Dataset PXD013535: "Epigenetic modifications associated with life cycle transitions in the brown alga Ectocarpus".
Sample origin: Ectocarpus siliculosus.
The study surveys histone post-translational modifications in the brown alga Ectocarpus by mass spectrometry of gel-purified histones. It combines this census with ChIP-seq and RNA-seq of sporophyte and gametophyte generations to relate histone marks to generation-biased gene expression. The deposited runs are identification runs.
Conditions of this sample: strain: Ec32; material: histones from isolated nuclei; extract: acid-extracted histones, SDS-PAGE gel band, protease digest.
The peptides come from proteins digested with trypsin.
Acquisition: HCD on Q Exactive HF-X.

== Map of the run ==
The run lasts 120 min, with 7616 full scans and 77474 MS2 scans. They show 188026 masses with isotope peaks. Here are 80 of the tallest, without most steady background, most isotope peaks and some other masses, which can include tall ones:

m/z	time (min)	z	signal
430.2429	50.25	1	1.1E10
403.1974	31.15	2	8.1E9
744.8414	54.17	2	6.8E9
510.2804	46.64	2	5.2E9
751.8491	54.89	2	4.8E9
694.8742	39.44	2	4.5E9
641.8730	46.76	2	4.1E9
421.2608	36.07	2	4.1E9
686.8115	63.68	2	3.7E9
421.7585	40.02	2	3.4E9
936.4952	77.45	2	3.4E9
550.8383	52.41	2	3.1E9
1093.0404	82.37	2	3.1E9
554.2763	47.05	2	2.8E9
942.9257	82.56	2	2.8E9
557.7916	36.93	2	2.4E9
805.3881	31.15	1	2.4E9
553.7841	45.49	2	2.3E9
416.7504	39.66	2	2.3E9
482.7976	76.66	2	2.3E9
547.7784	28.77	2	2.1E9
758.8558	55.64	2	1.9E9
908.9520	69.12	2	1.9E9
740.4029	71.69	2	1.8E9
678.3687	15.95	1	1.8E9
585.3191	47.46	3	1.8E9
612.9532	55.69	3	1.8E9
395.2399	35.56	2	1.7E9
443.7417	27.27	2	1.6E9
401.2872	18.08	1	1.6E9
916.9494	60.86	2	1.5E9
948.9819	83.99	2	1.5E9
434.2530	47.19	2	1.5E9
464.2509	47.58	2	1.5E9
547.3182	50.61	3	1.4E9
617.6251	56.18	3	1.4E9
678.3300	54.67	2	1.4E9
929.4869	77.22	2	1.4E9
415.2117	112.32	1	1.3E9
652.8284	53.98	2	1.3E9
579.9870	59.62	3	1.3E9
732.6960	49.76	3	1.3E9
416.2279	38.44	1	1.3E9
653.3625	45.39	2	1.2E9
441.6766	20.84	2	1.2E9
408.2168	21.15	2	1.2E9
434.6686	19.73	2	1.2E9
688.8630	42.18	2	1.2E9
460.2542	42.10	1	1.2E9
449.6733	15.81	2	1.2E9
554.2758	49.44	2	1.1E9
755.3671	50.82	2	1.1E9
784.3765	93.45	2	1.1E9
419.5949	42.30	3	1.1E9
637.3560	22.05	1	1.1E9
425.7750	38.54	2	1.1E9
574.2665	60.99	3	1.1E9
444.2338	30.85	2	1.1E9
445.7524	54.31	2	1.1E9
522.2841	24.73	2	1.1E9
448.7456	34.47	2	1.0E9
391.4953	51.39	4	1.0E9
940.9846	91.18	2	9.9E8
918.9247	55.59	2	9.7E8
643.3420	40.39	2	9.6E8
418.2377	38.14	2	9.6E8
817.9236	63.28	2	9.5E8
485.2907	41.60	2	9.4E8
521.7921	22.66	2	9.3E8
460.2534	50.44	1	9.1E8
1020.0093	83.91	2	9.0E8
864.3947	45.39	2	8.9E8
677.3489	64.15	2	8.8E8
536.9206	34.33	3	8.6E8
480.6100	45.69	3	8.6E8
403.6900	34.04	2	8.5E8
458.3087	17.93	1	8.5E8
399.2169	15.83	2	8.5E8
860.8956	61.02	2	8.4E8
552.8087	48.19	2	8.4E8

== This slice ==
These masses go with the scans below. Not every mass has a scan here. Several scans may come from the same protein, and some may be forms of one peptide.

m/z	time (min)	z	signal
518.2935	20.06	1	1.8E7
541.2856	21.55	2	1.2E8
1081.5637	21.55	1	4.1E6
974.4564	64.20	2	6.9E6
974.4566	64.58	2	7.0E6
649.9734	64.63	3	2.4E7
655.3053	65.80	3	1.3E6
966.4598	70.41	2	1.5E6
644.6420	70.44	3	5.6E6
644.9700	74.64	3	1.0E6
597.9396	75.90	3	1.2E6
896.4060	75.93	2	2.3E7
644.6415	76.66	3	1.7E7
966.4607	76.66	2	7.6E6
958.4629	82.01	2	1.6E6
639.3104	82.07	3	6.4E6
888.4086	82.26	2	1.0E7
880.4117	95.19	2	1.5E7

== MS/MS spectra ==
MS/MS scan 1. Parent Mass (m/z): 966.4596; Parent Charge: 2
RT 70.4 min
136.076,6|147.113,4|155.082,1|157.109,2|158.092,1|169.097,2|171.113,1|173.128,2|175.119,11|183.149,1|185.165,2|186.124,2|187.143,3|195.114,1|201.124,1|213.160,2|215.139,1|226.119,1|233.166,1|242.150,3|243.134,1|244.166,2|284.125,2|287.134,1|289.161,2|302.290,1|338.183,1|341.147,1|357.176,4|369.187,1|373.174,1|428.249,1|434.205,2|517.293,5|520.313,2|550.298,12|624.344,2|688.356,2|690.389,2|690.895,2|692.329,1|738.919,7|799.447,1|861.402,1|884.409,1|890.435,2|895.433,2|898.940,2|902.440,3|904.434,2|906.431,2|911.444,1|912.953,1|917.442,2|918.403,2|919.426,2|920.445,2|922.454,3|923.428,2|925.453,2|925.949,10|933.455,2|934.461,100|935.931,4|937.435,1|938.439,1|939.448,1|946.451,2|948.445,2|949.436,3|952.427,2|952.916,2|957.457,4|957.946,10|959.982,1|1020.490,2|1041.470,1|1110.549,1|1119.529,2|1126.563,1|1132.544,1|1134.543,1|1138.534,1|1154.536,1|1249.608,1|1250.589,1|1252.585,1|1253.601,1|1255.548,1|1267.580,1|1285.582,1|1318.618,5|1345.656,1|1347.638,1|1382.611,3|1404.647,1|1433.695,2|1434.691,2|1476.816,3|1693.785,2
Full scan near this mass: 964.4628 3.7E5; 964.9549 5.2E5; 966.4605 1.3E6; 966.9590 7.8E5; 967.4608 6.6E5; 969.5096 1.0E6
Putative IDs:
1) RGMSIM[Oxidation]NSFINDVFER, probability 0.55
2) RGM[Oxidation]SIMNSFINDVFER, probability 0.30
Annotated peaks, taking the likeliest candidate: 157.109 is y1-H2O; 158.092 is y1-NH3; 175.119 is y1; 287.134 is y2-NH3; 434.205 is y3-NH3; 550.298 is y4; 692.329 is b6; 934.461 is prec-CH4SO^2; 957.457 is prec-H2O^2; 957.946 is prec-NH3^2; 1126.563 is y9; 1250.589 is b11-NH3; 1267.580 is b11; 1318.618 is b12-CH4SO; 1382.611 is b12

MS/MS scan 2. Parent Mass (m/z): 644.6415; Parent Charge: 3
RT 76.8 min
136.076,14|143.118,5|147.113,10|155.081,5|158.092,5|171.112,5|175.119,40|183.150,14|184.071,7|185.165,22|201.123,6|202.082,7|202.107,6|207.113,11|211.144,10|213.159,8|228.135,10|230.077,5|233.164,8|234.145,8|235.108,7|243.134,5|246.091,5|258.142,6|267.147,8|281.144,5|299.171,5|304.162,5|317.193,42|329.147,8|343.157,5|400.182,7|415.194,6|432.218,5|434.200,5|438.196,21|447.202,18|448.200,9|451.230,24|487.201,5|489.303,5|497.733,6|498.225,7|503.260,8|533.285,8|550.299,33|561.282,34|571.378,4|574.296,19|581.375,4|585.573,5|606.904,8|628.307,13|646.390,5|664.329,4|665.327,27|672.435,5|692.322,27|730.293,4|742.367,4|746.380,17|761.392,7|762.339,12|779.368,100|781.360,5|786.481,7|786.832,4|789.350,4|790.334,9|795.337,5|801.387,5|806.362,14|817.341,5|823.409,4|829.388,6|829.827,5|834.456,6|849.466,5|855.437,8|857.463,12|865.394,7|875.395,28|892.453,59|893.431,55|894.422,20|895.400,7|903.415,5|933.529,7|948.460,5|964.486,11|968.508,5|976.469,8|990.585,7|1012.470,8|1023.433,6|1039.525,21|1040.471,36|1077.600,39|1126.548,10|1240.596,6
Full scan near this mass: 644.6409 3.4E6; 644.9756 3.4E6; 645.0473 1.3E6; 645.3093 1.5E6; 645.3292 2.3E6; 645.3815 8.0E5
Putative IDs:
1) RGM[Oxidation]SIMNSFINDVFER, probability 0.99
Annotated peaks: 158.092 is y1-NH3; 175.119 is y1; 184.071 is internal-NS-H2O; 201.123 is internal-SI; 202.082 is internal-NS; 207.113 is internal-SF-CO; 228.135 is internal-IN; 230.077 is internal-ND; 235.108 is internal-SF; 246.091 is internal-MN; 281.144 is b5^2; 304.162 is y2; 329.147 is internal-NDV; 343.157 is b3-H2O; 434.200 is y3-NH3; 438.196 is b8-H2O^2; 447.202 is b8^2; 448.200 is b4; 451.230 is y3; 533.285 is a5; 550.299 is y4; 561.282 is b5; 664.329 is a6; 665.327 is y5; 692.322 is b6; 742.367 is b7-CH4SO; 762.339 is y6-NH3; 779.368 is y6; 806.362 is b7; 892.453 is y7; 976.469 is b9-CH4SO; 1012.470 is a9; 1023.433 is b9-NH3; 1039.525 is y8; 1040.471 is b9; 1126.548 is y9; 1240.596 is y10

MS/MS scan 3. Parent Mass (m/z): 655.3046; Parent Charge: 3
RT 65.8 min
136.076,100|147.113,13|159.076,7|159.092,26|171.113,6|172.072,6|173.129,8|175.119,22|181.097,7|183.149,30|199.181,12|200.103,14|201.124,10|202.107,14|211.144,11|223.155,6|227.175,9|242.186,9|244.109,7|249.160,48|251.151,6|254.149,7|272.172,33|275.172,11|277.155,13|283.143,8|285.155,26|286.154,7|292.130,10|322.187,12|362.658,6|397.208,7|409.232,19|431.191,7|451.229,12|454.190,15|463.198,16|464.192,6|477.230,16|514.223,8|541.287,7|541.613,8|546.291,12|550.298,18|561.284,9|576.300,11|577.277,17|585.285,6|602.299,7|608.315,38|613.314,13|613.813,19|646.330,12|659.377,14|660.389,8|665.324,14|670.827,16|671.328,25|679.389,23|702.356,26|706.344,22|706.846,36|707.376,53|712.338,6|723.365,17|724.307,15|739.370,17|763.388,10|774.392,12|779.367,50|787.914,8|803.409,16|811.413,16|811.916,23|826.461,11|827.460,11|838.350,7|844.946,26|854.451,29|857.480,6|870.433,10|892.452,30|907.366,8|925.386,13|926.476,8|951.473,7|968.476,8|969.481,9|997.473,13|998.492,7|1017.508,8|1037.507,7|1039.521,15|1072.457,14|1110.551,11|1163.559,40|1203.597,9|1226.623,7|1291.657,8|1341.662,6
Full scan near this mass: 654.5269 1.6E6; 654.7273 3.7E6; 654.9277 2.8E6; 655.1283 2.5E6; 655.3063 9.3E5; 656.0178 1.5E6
Against scan 2, this peptide measures about 31.99 Da heavier. Recurring here: that scan's y1, y3, y4, y5, y6, y7 and y8. Moved by the same mass, divided by the ion's charge: that scan's b6 to 724.307, b7 to 838.350, b8^2 to 463.198, b9 to 1072.457.
Putative IDs:
1) RGM[Dioxidation]SIM[Oxidation]NSFINDVFER, probability 0.85
2) another sequence or form, probability 0.15
Annotated peaks: 175.119 is y1; 286.154 is y2-H2O; 362.658 is b6^2; 451.229 is y3; 454.190 is b8-H2O^2; 463.198 is b8^2; 464.192 is b4; 550.298 is y4; 577.277 is b5; 665.324 is y5; 724.307 is b6; 779.367 is y6; 838.350 is b7; 892.452 is y7; 925.386 is b8; 1039.521 is y8; 1072.457 is b9

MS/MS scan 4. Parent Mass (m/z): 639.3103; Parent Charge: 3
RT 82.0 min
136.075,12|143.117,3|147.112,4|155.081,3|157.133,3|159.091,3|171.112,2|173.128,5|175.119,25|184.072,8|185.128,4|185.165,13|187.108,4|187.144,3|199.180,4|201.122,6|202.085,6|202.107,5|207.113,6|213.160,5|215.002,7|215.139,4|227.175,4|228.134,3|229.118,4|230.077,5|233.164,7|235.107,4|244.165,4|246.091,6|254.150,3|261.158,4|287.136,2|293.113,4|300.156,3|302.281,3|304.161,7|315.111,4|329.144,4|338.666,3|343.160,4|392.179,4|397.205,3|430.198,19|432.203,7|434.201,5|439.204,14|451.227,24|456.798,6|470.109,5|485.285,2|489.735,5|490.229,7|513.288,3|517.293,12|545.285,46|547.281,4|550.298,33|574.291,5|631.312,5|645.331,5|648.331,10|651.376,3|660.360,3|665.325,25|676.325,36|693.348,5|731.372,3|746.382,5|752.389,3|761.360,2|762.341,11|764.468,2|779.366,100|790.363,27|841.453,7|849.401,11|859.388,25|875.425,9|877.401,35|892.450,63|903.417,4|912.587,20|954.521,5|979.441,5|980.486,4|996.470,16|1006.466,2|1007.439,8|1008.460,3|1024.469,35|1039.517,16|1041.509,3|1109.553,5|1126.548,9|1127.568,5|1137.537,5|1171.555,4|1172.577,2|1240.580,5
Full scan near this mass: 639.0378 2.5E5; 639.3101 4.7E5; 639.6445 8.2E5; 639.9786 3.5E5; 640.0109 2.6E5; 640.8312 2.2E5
Relative to scan 2, the neutral mass is about 15.99 Da lighter. Recurring here: scan 2's y3, y4, y5, y6, y7, y8, y9 and y10. Shifted by that mass, divided by the ion's charge: scan 2's b4 to 432.203, b5 to 545.285, b6 to 676.325, b7 to 790.363, b8^2 to 439.204.
Putative IDs:
1) RGMSIMNSFINDVFER, probability 0.99
Annotated peaks: 173.128 is internal-SI-CO; 175.119 is y1; 201.122 is internal-SI; 207.113 is internal-SF-CO; 228.134 is internal-IN; 230.077 is internal-ND; 233.164 is internal-FI-CO; 235.107 is internal-SF; 246.091 is internal-MN; 261.158 is internal-FI; 287.136 is y2-NH3; 304.161 is y2; 329.144 is internal-NDV; 338.666 is b6^2; 343.160 is internal-IND; 430.198 is b8-H2O^2; 432.203 is b4; 434.201 is y3-NH3; 439.204 is b8^2; 451.227 is y3; 490.229 is internal-FIND; 517.293 is a5; 545.285 is b5; 550.298 is y4; 648.331 is a6; 665.325 is y5; 676.325 is b6; 761.360 is y6-H2O; 762.341 is y6-NH3; 779.366 is y6; 790.363 is b7; 849.401 is a8; 859.388 is b8-H2O; 875.425 is y7-NH3; 877.401 is b8; 892.450 is y7; 996.470 is a9; 1006.466 is b9-H2O; 1007.439 is b9-NH3; 1024.469 is b9; 1039.517 is y8; 1126.548 is y9; 1240.580 is y10

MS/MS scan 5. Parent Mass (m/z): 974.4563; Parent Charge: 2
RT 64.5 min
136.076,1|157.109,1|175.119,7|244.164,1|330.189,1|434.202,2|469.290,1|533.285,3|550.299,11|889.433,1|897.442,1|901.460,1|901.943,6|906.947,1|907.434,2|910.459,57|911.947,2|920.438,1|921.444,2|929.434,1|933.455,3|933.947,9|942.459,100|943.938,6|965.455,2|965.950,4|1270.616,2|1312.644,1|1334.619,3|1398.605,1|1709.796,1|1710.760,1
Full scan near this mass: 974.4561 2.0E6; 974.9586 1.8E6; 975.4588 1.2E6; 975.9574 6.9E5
Putative IDs:
1) RGM[Oxidation]SIM[Oxidation]NSFINDVFER, probability 0.60
2) another sequence or form, probability 0.40
Annotated peaks: 157.109 is y1-H2O; 175.119 is y1; 434.202 is y3-NH3; 550.299 is y4; 942.459 is prec-CH4SO^2; 965.455 is prec-H2O^2; 965.950 is prec-NH3^2; 1334.619 is b12-CH4SO; 1398.605 is b12; 1709.796 is b15-CH4SO

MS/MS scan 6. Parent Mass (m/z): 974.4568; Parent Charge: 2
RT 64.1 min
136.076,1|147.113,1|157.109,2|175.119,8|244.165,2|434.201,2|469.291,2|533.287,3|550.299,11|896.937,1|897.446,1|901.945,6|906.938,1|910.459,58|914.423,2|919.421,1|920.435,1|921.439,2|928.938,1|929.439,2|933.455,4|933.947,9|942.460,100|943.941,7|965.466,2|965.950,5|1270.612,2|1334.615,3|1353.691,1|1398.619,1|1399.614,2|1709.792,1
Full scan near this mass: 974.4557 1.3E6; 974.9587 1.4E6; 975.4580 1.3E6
Putative IDs:
1) RGM[Oxidation]SIM[Oxidation]NSFINDVFER, probability 0.60
2) another sequence or form, probability 0.40
Annotated peaks: 157.109 is y1-H2O; 175.119 is y1; 434.201 is y3-NH3; 550.299 is y4; 942.460 is prec-CH4SO^2; 965.466 is prec-H2O^2; 965.950 is prec-NH3^2; 1334.615 is b12-CH4SO; 1398.619 is b12; 1399.614 is b12 iso1; 1709.792 is b15-CH4SO

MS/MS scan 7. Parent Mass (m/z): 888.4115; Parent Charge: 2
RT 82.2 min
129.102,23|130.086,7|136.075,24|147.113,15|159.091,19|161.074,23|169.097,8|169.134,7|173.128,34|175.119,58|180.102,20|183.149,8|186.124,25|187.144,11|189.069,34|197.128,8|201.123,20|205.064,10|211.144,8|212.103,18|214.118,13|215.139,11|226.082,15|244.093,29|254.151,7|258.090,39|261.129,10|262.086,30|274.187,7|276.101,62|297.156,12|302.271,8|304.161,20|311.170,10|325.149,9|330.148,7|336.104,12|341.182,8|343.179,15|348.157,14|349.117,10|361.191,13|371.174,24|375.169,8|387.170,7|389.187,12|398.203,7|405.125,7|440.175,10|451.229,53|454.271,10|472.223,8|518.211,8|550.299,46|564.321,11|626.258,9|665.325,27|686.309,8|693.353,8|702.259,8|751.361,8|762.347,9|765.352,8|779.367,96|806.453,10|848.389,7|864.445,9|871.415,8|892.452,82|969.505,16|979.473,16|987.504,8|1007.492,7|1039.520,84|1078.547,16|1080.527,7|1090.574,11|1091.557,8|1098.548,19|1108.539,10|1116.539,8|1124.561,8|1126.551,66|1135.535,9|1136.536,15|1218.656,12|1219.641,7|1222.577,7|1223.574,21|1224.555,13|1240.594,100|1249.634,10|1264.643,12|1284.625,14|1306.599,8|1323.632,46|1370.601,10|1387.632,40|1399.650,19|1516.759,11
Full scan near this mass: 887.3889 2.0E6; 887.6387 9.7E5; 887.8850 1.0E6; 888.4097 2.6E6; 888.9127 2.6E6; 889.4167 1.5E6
Relative to scan 2, this peptide measures about 156.09 Da lighter. Recurring here: scan 2's y3, y4, y5, y6, y7, y8, y9 and y10.
Putative IDs:
1) GMSIM[Oxidation]NSFINDVFER, probability 0.99
Annotated peaks: 161.074 is a2; 173.128 is internal-SI-CO; 175.119 is y1; 189.069 is b2; 201.123 is internal-SI; 258.090 is b3-H2O; 262.086 is internal-M[Oxidation]N; 276.101 is b3; 304.161 is y2; 330.148 is internal-SIM[Oxidation]-H2O; 348.157 is internal-SIM[Oxidation]; 349.117 is internal-M[Oxidation]NS; 361.191 is a4; 371.174 is b4-H2O; 375.169 is internal-IM[Oxidation]N; 389.187 is b4; 451.229 is y3; 472.223 is b5-CH4SO; 518.211 is b5-H2O; 550.299 is y4; 665.325 is y5; 762.347 is y6-NH3; 779.367 is y6; 892.452 is y7; 1039.520 is y8; 1108.539 is y9-H2O; 1126.551 is y9; 1222.577 is y10-H2O; 1223.574 is y10-NH3; 1240.594 is y10; 1323.632 is y11-CH4SO; 1370.601 is y11-NH3; 1387.632 is y11

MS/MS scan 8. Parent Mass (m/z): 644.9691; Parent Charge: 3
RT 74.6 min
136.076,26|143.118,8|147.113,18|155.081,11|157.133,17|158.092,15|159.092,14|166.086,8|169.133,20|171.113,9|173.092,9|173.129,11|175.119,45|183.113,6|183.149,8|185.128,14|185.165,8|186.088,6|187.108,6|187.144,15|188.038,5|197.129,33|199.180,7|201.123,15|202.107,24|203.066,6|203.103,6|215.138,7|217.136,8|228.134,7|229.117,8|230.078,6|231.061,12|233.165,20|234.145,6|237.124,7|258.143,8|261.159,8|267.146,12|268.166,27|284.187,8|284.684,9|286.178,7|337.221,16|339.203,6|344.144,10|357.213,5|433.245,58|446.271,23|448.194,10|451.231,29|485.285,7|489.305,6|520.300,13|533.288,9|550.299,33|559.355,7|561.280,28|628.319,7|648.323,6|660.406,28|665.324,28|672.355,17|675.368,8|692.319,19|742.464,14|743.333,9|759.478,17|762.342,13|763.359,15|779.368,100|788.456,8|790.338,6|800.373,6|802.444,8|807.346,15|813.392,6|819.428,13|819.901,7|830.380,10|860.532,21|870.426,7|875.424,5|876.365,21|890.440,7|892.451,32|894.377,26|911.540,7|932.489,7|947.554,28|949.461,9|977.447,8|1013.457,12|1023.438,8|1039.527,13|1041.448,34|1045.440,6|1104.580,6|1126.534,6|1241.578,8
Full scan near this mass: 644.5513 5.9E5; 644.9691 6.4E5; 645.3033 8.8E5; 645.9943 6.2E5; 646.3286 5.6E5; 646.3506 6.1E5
Compared with scan 2, this peptide measures about 0.98 Da heavier. The peaks in common include scan 2's b6, y1, y3, y4, y5, y6, y7 and y8. Moved by the same mass: that scan's b7 to 807.346, b9 to 1041.448, y10 to 1241.578.
Putative IDs:
1) RGM[Oxidation]SIMN[Deamidated]SFINDVFER, probability 0.99
Annotated peaks: 158.092 is y1-NH3; 175.119 is y1; 448.194 is b4; 451.231 is y3; 533.288 is a5; 550.299 is y4; 561.280 is b5; 628.319 is b6-CH4SO; 665.324 is y5; 692.319 is b6; 762.342 is y6-NH3; 779.368 is y6; 807.346 is b7; 830.380 is b8-CH4SO; 875.424 is y7-NH3; 876.365 is b8-H2O; 892.451 is y7; 894.377 is b8; 977.447 is b9-CH4SO; 1013.457 is a9; 1023.438 is b9-H2O; 1039.527 is y8; 1041.448 is b9; 1241.578 is y10

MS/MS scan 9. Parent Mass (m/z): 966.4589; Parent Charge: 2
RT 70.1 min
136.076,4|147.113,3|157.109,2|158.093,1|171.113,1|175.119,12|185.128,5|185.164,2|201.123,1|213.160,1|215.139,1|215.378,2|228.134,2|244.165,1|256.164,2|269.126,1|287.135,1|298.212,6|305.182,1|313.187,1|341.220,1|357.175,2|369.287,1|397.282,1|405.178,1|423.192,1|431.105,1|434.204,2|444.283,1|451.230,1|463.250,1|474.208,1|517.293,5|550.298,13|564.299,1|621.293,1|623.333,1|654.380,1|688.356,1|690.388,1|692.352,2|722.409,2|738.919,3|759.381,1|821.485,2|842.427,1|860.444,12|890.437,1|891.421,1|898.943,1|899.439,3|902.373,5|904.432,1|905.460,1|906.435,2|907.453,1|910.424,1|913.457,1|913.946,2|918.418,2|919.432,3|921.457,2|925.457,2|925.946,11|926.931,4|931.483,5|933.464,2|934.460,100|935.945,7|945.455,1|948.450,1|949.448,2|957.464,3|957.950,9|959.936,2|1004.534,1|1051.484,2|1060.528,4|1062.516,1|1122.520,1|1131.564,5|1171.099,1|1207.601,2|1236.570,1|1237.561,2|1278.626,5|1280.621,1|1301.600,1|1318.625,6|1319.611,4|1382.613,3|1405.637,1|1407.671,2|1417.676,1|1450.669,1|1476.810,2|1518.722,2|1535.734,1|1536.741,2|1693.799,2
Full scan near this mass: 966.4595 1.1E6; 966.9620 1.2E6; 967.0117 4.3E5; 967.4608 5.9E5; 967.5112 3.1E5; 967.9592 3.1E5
Putative IDs:
1) RGMSIM[Oxidation]NSFINDVFER, probability 0.40
2) RGM[Oxidation]SIMNSFINDVFER, probability 0.20
3) another sequence or form, probability 0.40
Annotated peaks, taking the likeliest candidate: 157.109 is y1-H2O; 158.093 is y1-NH3; 175.119 is y1; 287.135 is y2-NH3; 434.204 is y3-NH3; 451.230 is y3; 550.298 is y4; 934.460 is prec-CH4SO^2; 957.464 is prec-H2O^2; 957.950 is prec-NH3^2; 1318.625 is b12-CH4SO; 1382.613 is b12; 1693.799 is b15-CH4SO

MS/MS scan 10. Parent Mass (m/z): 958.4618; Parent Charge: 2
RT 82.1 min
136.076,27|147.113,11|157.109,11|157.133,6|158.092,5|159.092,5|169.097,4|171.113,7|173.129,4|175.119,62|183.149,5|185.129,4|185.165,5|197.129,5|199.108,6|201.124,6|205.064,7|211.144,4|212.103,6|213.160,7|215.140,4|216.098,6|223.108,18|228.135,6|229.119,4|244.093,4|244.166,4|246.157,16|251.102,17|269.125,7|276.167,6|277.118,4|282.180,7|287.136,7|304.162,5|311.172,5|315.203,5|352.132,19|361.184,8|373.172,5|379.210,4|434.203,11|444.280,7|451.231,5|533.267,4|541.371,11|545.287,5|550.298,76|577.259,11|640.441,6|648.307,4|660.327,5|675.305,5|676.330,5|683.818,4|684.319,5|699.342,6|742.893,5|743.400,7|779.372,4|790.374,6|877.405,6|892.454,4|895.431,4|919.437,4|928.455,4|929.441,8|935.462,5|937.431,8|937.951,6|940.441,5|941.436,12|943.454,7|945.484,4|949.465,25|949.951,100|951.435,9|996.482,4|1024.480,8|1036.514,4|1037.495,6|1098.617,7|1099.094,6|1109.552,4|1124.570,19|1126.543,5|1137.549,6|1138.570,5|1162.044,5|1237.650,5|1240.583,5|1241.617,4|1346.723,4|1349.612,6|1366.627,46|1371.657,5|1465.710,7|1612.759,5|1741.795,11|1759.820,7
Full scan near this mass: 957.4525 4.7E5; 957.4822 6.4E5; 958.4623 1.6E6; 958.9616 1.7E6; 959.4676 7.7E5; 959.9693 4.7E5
Same neutral mass as scan 4, in a different charge state and at about the same time. Shared peaks include scan 4's y1, y2, y3, y4, y6, y7, y9 and y10.
Putative IDs:
1) RGMSIMNSFINDVFER, probability 0.99
Annotated peaks: 157.109 is y1-H2O; 158.092 is y1-NH3; 173.129 is internal-SI-CO; 175.119 is y1; 201.124 is internal-SI; 228.135 is internal-IN; 277.118 is internal-FE; 287.136 is y2-NH3; 304.162 is y2; 434.203 is y3-NH3; 451.231 is y3; 533.267 is y4-NH3; 545.287 is b5; 550.298 is y4; 648.307 is y5-NH3; 675.305 is b12-NH3^2; 676.330 is b6; 683.818 is b12^2; 684.319 is b12^2 iso1; 779.372 is y6; 790.374 is b7; 877.405 is b8; 892.454 is y7; 949.465 is prec-H2O^2; 949.951 is prec-NH3^2; 996.482 is a9; 1024.480 is b9; 1126.543 is y9; 1137.549 is b10; 1240.583 is y10; 1349.612 is b12-NH3; 1366.627 is b12; 1371.657 is y11; 1465.710 is b13; 1612.759 is b14; 1741.795 is b15; 1759.820 is y15

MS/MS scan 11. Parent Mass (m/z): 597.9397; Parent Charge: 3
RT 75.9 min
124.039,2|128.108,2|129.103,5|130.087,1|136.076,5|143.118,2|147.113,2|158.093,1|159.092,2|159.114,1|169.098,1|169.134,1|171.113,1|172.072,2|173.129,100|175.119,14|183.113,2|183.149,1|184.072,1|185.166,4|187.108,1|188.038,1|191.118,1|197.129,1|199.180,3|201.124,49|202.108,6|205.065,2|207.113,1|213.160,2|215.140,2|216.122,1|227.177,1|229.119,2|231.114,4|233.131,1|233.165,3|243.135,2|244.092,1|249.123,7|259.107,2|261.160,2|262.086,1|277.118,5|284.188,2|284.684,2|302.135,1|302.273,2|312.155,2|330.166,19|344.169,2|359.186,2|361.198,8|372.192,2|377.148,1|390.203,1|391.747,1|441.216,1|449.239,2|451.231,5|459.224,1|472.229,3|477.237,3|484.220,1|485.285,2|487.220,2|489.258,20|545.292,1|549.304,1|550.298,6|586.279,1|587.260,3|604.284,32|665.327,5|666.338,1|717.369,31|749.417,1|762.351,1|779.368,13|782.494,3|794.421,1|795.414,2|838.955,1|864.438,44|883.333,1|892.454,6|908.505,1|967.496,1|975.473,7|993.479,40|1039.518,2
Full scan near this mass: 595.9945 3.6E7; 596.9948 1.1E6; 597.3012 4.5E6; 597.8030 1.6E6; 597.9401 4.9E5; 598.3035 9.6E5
Compared with scan 7, the neutral mass is about 15.99 Da heavier. Shared peaks include that scan's y1, y3, y4, y5, y6, y7 and y8. Shifted by that mass: scan 7's b2 to 205.065.
Putative IDs:
1) GM[Oxidation]SIM[Oxidation]NSFINDVFER, probability 0.90
Annotated peaks: 158.093 is y1-NH3; 175.119 is y1; 205.065 is b2; 451.231 is y3; 550.298 is y4; 665.327 is y5; 779.368 is y6; 883.333 is b8-NH3; 892.454 is y7; 1039.518 is y8
Probable co-eluting peptide: SLEFLDQWR (2+, m/z 597.30): 201.124 is b2; 330.166 is b3; 361.198 is y2; 477.237 is b4; 489.258 is y3; 604.284 is y4; 717.369 is y5; 864.438 is y6; 993.479 is y7

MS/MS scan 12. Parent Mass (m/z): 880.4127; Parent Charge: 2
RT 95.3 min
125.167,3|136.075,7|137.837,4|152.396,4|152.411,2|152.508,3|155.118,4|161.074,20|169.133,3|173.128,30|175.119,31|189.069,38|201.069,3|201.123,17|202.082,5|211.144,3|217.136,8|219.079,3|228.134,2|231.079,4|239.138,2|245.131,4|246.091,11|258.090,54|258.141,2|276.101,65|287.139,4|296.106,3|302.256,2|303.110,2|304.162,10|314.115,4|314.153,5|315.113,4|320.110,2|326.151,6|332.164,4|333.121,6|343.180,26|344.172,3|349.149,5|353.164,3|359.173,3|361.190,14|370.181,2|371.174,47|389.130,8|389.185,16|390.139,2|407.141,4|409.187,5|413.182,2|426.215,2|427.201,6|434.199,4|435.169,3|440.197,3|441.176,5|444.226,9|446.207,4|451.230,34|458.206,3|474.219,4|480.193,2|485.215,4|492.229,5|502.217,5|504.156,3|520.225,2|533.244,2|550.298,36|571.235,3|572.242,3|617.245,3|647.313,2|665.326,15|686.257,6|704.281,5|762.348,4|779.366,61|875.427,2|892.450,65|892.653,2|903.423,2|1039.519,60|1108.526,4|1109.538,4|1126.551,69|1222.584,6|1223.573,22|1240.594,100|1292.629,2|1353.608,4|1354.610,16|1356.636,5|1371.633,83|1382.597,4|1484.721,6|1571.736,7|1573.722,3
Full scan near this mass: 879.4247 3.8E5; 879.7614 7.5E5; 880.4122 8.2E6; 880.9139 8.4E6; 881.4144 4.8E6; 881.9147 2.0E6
Relative to scan 7, the neutral mass is about 16.00 Da lighter. The peaks in common include that scan's y3, y4, y5, y6, y7, y8, y9 and y10. Shifted by that mass: scan 7's y11 to 1371.633.
Putative IDs:
1) GMSIMNSFINDVFER, probability 0.99
Annotated peaks: 161.074 is a2; 173.128 is internal-SI-CO; 175.119 is y1; 189.069 is b2; 201.069 is internal-MS-H2O; 201.123 is internal-SI; 202.082 is internal-NS; 217.136 is internal-IM-CO; 219.079 is internal-MS; 228.134 is internal-IN; 245.131 is internal-IM; 246.091 is internal-MN; 258.090 is b3-H2O; 276.101 is b3; 304.162 is y2; 314.153 is internal-MSI-H2O; 315.113 is internal-MNS-H2O; 332.164 is internal-MSI; 333.121 is internal-MNS; 349.149 is internal-NSF; 359.173 is internal-IMN; 361.190 is a4; 371.174 is b4-H2O; 389.185 is b4; 434.199 is y3-NH3; 446.207 is internal-SIMN; 451.230 is y3; 480.193 is internal-MNSF; 492.229 is a5; 502.217 is b5-H2O; 520.225 is b5; 550.298 is y4; 617.245 is b6-NH3; 647.313 is y5-H2O; 665.326 is y5; 762.348 is y6-NH3; 779.366 is y6; 875.427 is y7-NH3; 892.450 is y7; 1039.519 is y8; 1126.551 is y9; 1222.584 is y10-H2O; 1223.573 is y10-NH3; 1240.594 is y10; 1354.610 is y11-NH3; 1371.633 is y11; 1484.721 is y12; 1571.736 is y13

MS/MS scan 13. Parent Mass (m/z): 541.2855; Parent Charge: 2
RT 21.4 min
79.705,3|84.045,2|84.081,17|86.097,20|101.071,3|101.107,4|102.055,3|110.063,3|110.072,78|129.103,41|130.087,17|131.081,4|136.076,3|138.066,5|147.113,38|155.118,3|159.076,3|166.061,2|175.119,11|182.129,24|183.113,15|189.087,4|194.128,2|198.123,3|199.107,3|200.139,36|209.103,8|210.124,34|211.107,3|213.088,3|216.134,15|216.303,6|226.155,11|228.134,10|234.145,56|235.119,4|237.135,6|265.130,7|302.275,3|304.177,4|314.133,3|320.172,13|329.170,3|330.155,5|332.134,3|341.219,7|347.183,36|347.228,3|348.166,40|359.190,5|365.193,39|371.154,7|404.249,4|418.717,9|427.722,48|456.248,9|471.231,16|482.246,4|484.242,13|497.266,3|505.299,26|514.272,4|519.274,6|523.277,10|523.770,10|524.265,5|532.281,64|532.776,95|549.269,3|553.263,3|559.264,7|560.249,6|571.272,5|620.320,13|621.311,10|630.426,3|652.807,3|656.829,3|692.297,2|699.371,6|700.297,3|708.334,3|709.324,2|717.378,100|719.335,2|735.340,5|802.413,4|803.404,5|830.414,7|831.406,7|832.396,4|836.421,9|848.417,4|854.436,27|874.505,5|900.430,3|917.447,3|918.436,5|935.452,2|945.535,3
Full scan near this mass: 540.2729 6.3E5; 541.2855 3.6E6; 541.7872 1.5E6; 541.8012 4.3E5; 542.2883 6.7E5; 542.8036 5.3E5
Putative IDs:
1) QVHPDTGISK, probability 0.99
Annotated peaks: 84.045 is Q-NH3 immonium; 84.081 is K-NH3 immonium; 86.097 is L/I immonium; 101.071 is a1; 101.107 is K immonium; 110.072 is H immonium; 129.103 is y1-H2O; 130.087 is y1-NH3; 131.081 is internal-TG-CO; 147.113 is y1; 159.076 is internal-TG; 200.139 is a2; 210.124 is b2-H2O; 211.107 is b2-NH3; 213.088 is internal-PD; 216.134 is y2-H2O; 228.134 is b2; 234.145 is y2; 235.119 is internal-HP; 237.135 is internal-VH; 314.133 is internal-PDT; 347.183 is b3-H2O; 347.228 is y3; 348.166 is b3-NH3; 359.190 is y7^2; 365.193 is b3; 371.154 is internal-PDTG; 404.249 is y4; 418.717 is y8-H2O^2; 427.722 is y8^2; 484.242 is internal-PDTGI; 505.299 is y5; 532.281 is prec-H2O^2; 532.776 is prec-NH3^2; 559.264 is b5-H2O; 560.249 is b5-NH3; 571.272 is internal-PDTGIS; 620.320 is y6; 699.371 is y7-H2O; 717.378 is y7; 735.340 is b7; 830.414 is b8-H2O; 831.406 is b8-NH3; 836.421 is y8-H2O; 848.417 is b8; 854.436 is y8; 917.447 is b9-H2O; 918.436 is b9-NH3; 935.452 is b9

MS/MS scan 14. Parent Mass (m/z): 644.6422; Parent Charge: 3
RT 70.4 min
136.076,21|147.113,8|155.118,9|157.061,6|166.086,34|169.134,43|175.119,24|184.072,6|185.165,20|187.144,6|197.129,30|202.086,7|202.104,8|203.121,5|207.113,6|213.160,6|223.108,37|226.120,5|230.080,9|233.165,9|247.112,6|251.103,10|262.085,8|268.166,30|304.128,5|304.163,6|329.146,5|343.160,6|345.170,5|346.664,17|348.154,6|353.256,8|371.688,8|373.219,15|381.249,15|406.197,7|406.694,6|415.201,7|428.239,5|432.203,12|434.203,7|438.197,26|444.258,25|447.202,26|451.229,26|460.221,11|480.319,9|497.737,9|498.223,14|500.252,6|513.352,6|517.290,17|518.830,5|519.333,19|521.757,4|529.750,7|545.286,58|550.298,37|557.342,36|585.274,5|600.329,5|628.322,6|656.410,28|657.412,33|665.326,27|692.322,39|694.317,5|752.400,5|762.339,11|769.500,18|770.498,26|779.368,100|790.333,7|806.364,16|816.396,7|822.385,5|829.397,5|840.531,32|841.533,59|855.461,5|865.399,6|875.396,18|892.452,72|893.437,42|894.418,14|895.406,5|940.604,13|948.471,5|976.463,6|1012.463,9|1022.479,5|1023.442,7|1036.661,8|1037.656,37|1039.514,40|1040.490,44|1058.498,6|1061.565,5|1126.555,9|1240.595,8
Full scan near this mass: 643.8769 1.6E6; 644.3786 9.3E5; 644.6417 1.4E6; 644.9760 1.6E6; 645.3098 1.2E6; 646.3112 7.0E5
Same precursor as scan 2, but 6 min earlier. A modification may sit on another residue here, which would move the fragments between the two sites. Shared peaks include that scan's y3, y4, y5, y6, y7, y8, y9 and y10.
Putative IDs:
1) RGMSIM[Oxidation]NSFINDVFER, probability 0.99
Annotated peaks: 175.119 is y1; 226.120 is y3^2; 304.163 is y2; 329.146 is internal-NDV; 343.160 is internal-IND; 345.170 is b3; 346.664 is b6^2; 432.203 is b4; 434.203 is y3-NH3; 438.197 is b8-H2O^2; 447.202 is b8^2; 451.229 is y3; 517.290 is a5; 545.286 is b5; 550.298 is y4; 628.322 is b6-CH4SO; 665.326 is y5; 692.322 is b6; 694.317 is y11^2; 762.339 is y6-NH3; 779.368 is y6; 806.364 is b7; 829.397 is b8-CH4SO; 892.452 is y7; 976.463 is b9-CH4SO; 1023.442 is b9-NH3; 1039.514 is y8; 1126.555 is y9; 1240.595 is y10
Probable co-eluting peptide: SYPVALVLAPTR (2+, m/z 643.88): 251.103 is b2; 348.154 is b3; 373.219 is y3; 444.258 is y4; 557.342 is y5; 656.410 is y6; 840.531 is y8

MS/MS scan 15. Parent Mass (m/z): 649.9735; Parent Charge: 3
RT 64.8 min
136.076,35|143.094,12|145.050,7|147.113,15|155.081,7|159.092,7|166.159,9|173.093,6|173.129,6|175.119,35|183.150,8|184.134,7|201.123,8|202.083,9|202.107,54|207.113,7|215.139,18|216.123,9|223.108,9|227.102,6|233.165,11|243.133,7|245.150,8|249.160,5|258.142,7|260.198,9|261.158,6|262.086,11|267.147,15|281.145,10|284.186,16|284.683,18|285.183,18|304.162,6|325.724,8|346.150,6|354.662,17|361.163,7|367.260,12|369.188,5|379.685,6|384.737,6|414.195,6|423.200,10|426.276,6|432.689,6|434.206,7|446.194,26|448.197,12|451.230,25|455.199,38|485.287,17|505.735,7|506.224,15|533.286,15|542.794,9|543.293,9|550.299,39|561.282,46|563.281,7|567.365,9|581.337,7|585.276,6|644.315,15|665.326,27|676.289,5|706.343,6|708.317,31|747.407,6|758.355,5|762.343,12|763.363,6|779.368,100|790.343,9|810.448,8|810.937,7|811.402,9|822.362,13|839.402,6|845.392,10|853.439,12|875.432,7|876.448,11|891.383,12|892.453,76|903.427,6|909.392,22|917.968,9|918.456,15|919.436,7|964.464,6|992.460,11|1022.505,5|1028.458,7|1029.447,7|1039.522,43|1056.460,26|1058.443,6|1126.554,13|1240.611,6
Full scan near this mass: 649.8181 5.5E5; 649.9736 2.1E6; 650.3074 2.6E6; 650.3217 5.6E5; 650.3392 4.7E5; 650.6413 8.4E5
Relative to scan 14, this peptide measures about 15.99 Da heavier. Shared peaks include that scan's y2, y3, y4, y5, y6, y7, y8 and y9. Shifted by that mass, divided by the ion's charge: that scan's b3 to 361.163, b4 to 448.197, b5 to 561.282, b6 to 708.317, b6^2 to 354.662.
Putative IDs:
1) RGM[Oxidation]SIM[Oxidation]NSFINDVFER, probability 0.99
Annotated peaks: 173.129 is internal-SI-CO; 175.119 is y1; 201.123 is internal-SI; 202.083 is internal-NS; 233.165 is internal-FI-CO; 261.158 is internal-FI; 262.086 is internal-M[Oxidation]N; 281.145 is b5^2; 304.162 is y2; 346.150 is b6-NH3^2; 354.662 is b6^2; 361.163 is b3; 434.206 is y3-NH3; 446.194 is b8-H2O^2; 448.197 is b4; 451.230 is y3; 455.199 is b8^2; 533.286 is a5; 550.299 is y4; 561.282 is b5; 585.276 is b10^2; 644.315 is b6-CH4SO; 665.326 is y5; 708.317 is b6; 762.343 is y6-NH3; 779.368 is y6; 822.362 is b7; 845.392 is b8-CH4SO; 875.432 is y7-NH3; 891.383 is b8-H2O; 892.453 is y7; 909.392 is b8; 992.460 is b9-CH4SO; 1022.505 is y8-NH3; 1039.522 is y8; 1056.460 is b9; 1126.554 is y9

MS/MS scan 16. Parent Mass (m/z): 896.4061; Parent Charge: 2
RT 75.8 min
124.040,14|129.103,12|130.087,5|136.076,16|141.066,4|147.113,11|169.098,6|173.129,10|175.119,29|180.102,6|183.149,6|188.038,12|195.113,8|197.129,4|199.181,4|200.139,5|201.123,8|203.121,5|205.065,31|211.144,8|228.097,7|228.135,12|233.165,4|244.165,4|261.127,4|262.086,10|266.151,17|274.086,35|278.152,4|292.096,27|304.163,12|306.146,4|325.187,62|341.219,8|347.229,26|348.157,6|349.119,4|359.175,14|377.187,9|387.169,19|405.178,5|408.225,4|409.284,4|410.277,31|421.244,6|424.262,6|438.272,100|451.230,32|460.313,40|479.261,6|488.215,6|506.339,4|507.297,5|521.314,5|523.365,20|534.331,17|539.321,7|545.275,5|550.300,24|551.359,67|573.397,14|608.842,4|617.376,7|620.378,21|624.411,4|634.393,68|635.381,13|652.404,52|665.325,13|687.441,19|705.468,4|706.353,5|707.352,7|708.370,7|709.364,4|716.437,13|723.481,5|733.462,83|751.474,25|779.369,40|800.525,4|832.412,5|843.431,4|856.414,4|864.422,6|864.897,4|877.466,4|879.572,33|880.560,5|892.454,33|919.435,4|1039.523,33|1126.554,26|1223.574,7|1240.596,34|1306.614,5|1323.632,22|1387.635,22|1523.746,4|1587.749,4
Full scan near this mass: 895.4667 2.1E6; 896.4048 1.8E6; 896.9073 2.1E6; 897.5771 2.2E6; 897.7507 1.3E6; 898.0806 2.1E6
The same neutral mass as scan 11, at another charge and at about the same time. Recurring here: scan 11's b2, y1, y3, y4, y5, y6, y7 and y8.
Putative IDs:
1) GM[Oxidation]SIM[Oxidation]NSFINDVFER, probability 0.99
Annotated peaks: 141.066 is b2-CH4SO; 175.119 is y1; 205.065 is b2; 228.097 is b3-CH4SO; 274.086 is b3-H2O; 292.096 is b3; 304.163 is y2; 348.157 is internal-M[Oxidation]SI; 349.119 is internal-M[Oxidation]NS; 377.187 is a4; 387.169 is b4-H2O; 405.178 is b4; 451.230 is y3; 488.215 is b5-CH4SO; 550.300 is y4; 665.325 is y5; 779.369 is y6; 892.454 is y7; 1039.523 is y8; 1126.554 is y9; 1223.574 is y10-NH3; 1240.596 is y10; 1323.632 is y11-CH4SO; 1387.635 is y11; 1523.746 is y13-CH4SO; 1587.749 is y13

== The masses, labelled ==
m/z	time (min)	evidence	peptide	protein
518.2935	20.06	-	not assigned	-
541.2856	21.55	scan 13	QVHPDTGISK	Histone H2B (D7FWI8)
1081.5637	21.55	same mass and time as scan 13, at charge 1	QVHPDTGISK	Histone H2B (D7FWI8)
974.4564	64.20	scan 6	RGM[Oxidation]SIM[Oxidation]NSFINDVFER (uncertain)	Histone H2B (D7FWI8), if the peptide is right
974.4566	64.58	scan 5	RGM[Oxidation]SIM[Oxidation]NSFINDVFER (uncertain)	Histone H2B (D7FWI8), if the peptide is right
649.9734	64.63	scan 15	RGM[Oxidation]SIM[Oxidation]NSFINDVFER	Histone H2B (D7FWI8)
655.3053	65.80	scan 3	RGM[Dioxidation]SIM[Oxidation]NSFINDVFER	Histone H2B (D7FWI8)
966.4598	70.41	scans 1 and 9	RGMSIM[Oxidation]NSFINDVFER (site uncertain)	Histone H2B (D7FWI8)
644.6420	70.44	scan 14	RGMSIM[Oxidation]NSFINDVFER	Histone H2B (D7FWI8)
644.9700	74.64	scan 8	RGM[Oxidation]SIMN[Deamidated]SFINDVFER	Histone H2B (D7FWI8)
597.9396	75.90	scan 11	GM[Oxidation]SIM[Oxidation]NSFINDVFER	Histone H2B (D7FWI8)
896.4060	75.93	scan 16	GM[Oxidation]SIM[Oxidation]NSFINDVFER	Histone H2B (D7FWI8)
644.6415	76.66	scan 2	RGM[Oxidation]SIMNSFINDVFER	Histone H2B (D7FWI8)
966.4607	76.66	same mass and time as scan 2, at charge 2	RGM[Oxidation]SIMNSFINDVFER	Histone H2B (D7FWI8)
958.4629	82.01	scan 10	RGMSIMNSFINDVFER	Histone H2B (D7FWI8)
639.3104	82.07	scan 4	RGMSIMNSFINDVFER	Histone H2B (D7FWI8)
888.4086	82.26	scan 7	GMSIM[Oxidation]NSFINDVFER	Histone H2B (D7FWI8)
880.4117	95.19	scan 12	GMSIMNSFINDVFER	Histone H2B (D7FWI8)

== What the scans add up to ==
- Scans 1, 2, 3, 4, 7, 8, 10, 11, 12, 13, 14, 15 and 16: 3 peptides of Histone H2B (Esi_0037_0094, D7FWI8). These scans cover residues 39-64 of its 116 residues. Scans 5, 6 and 9 may belong here too.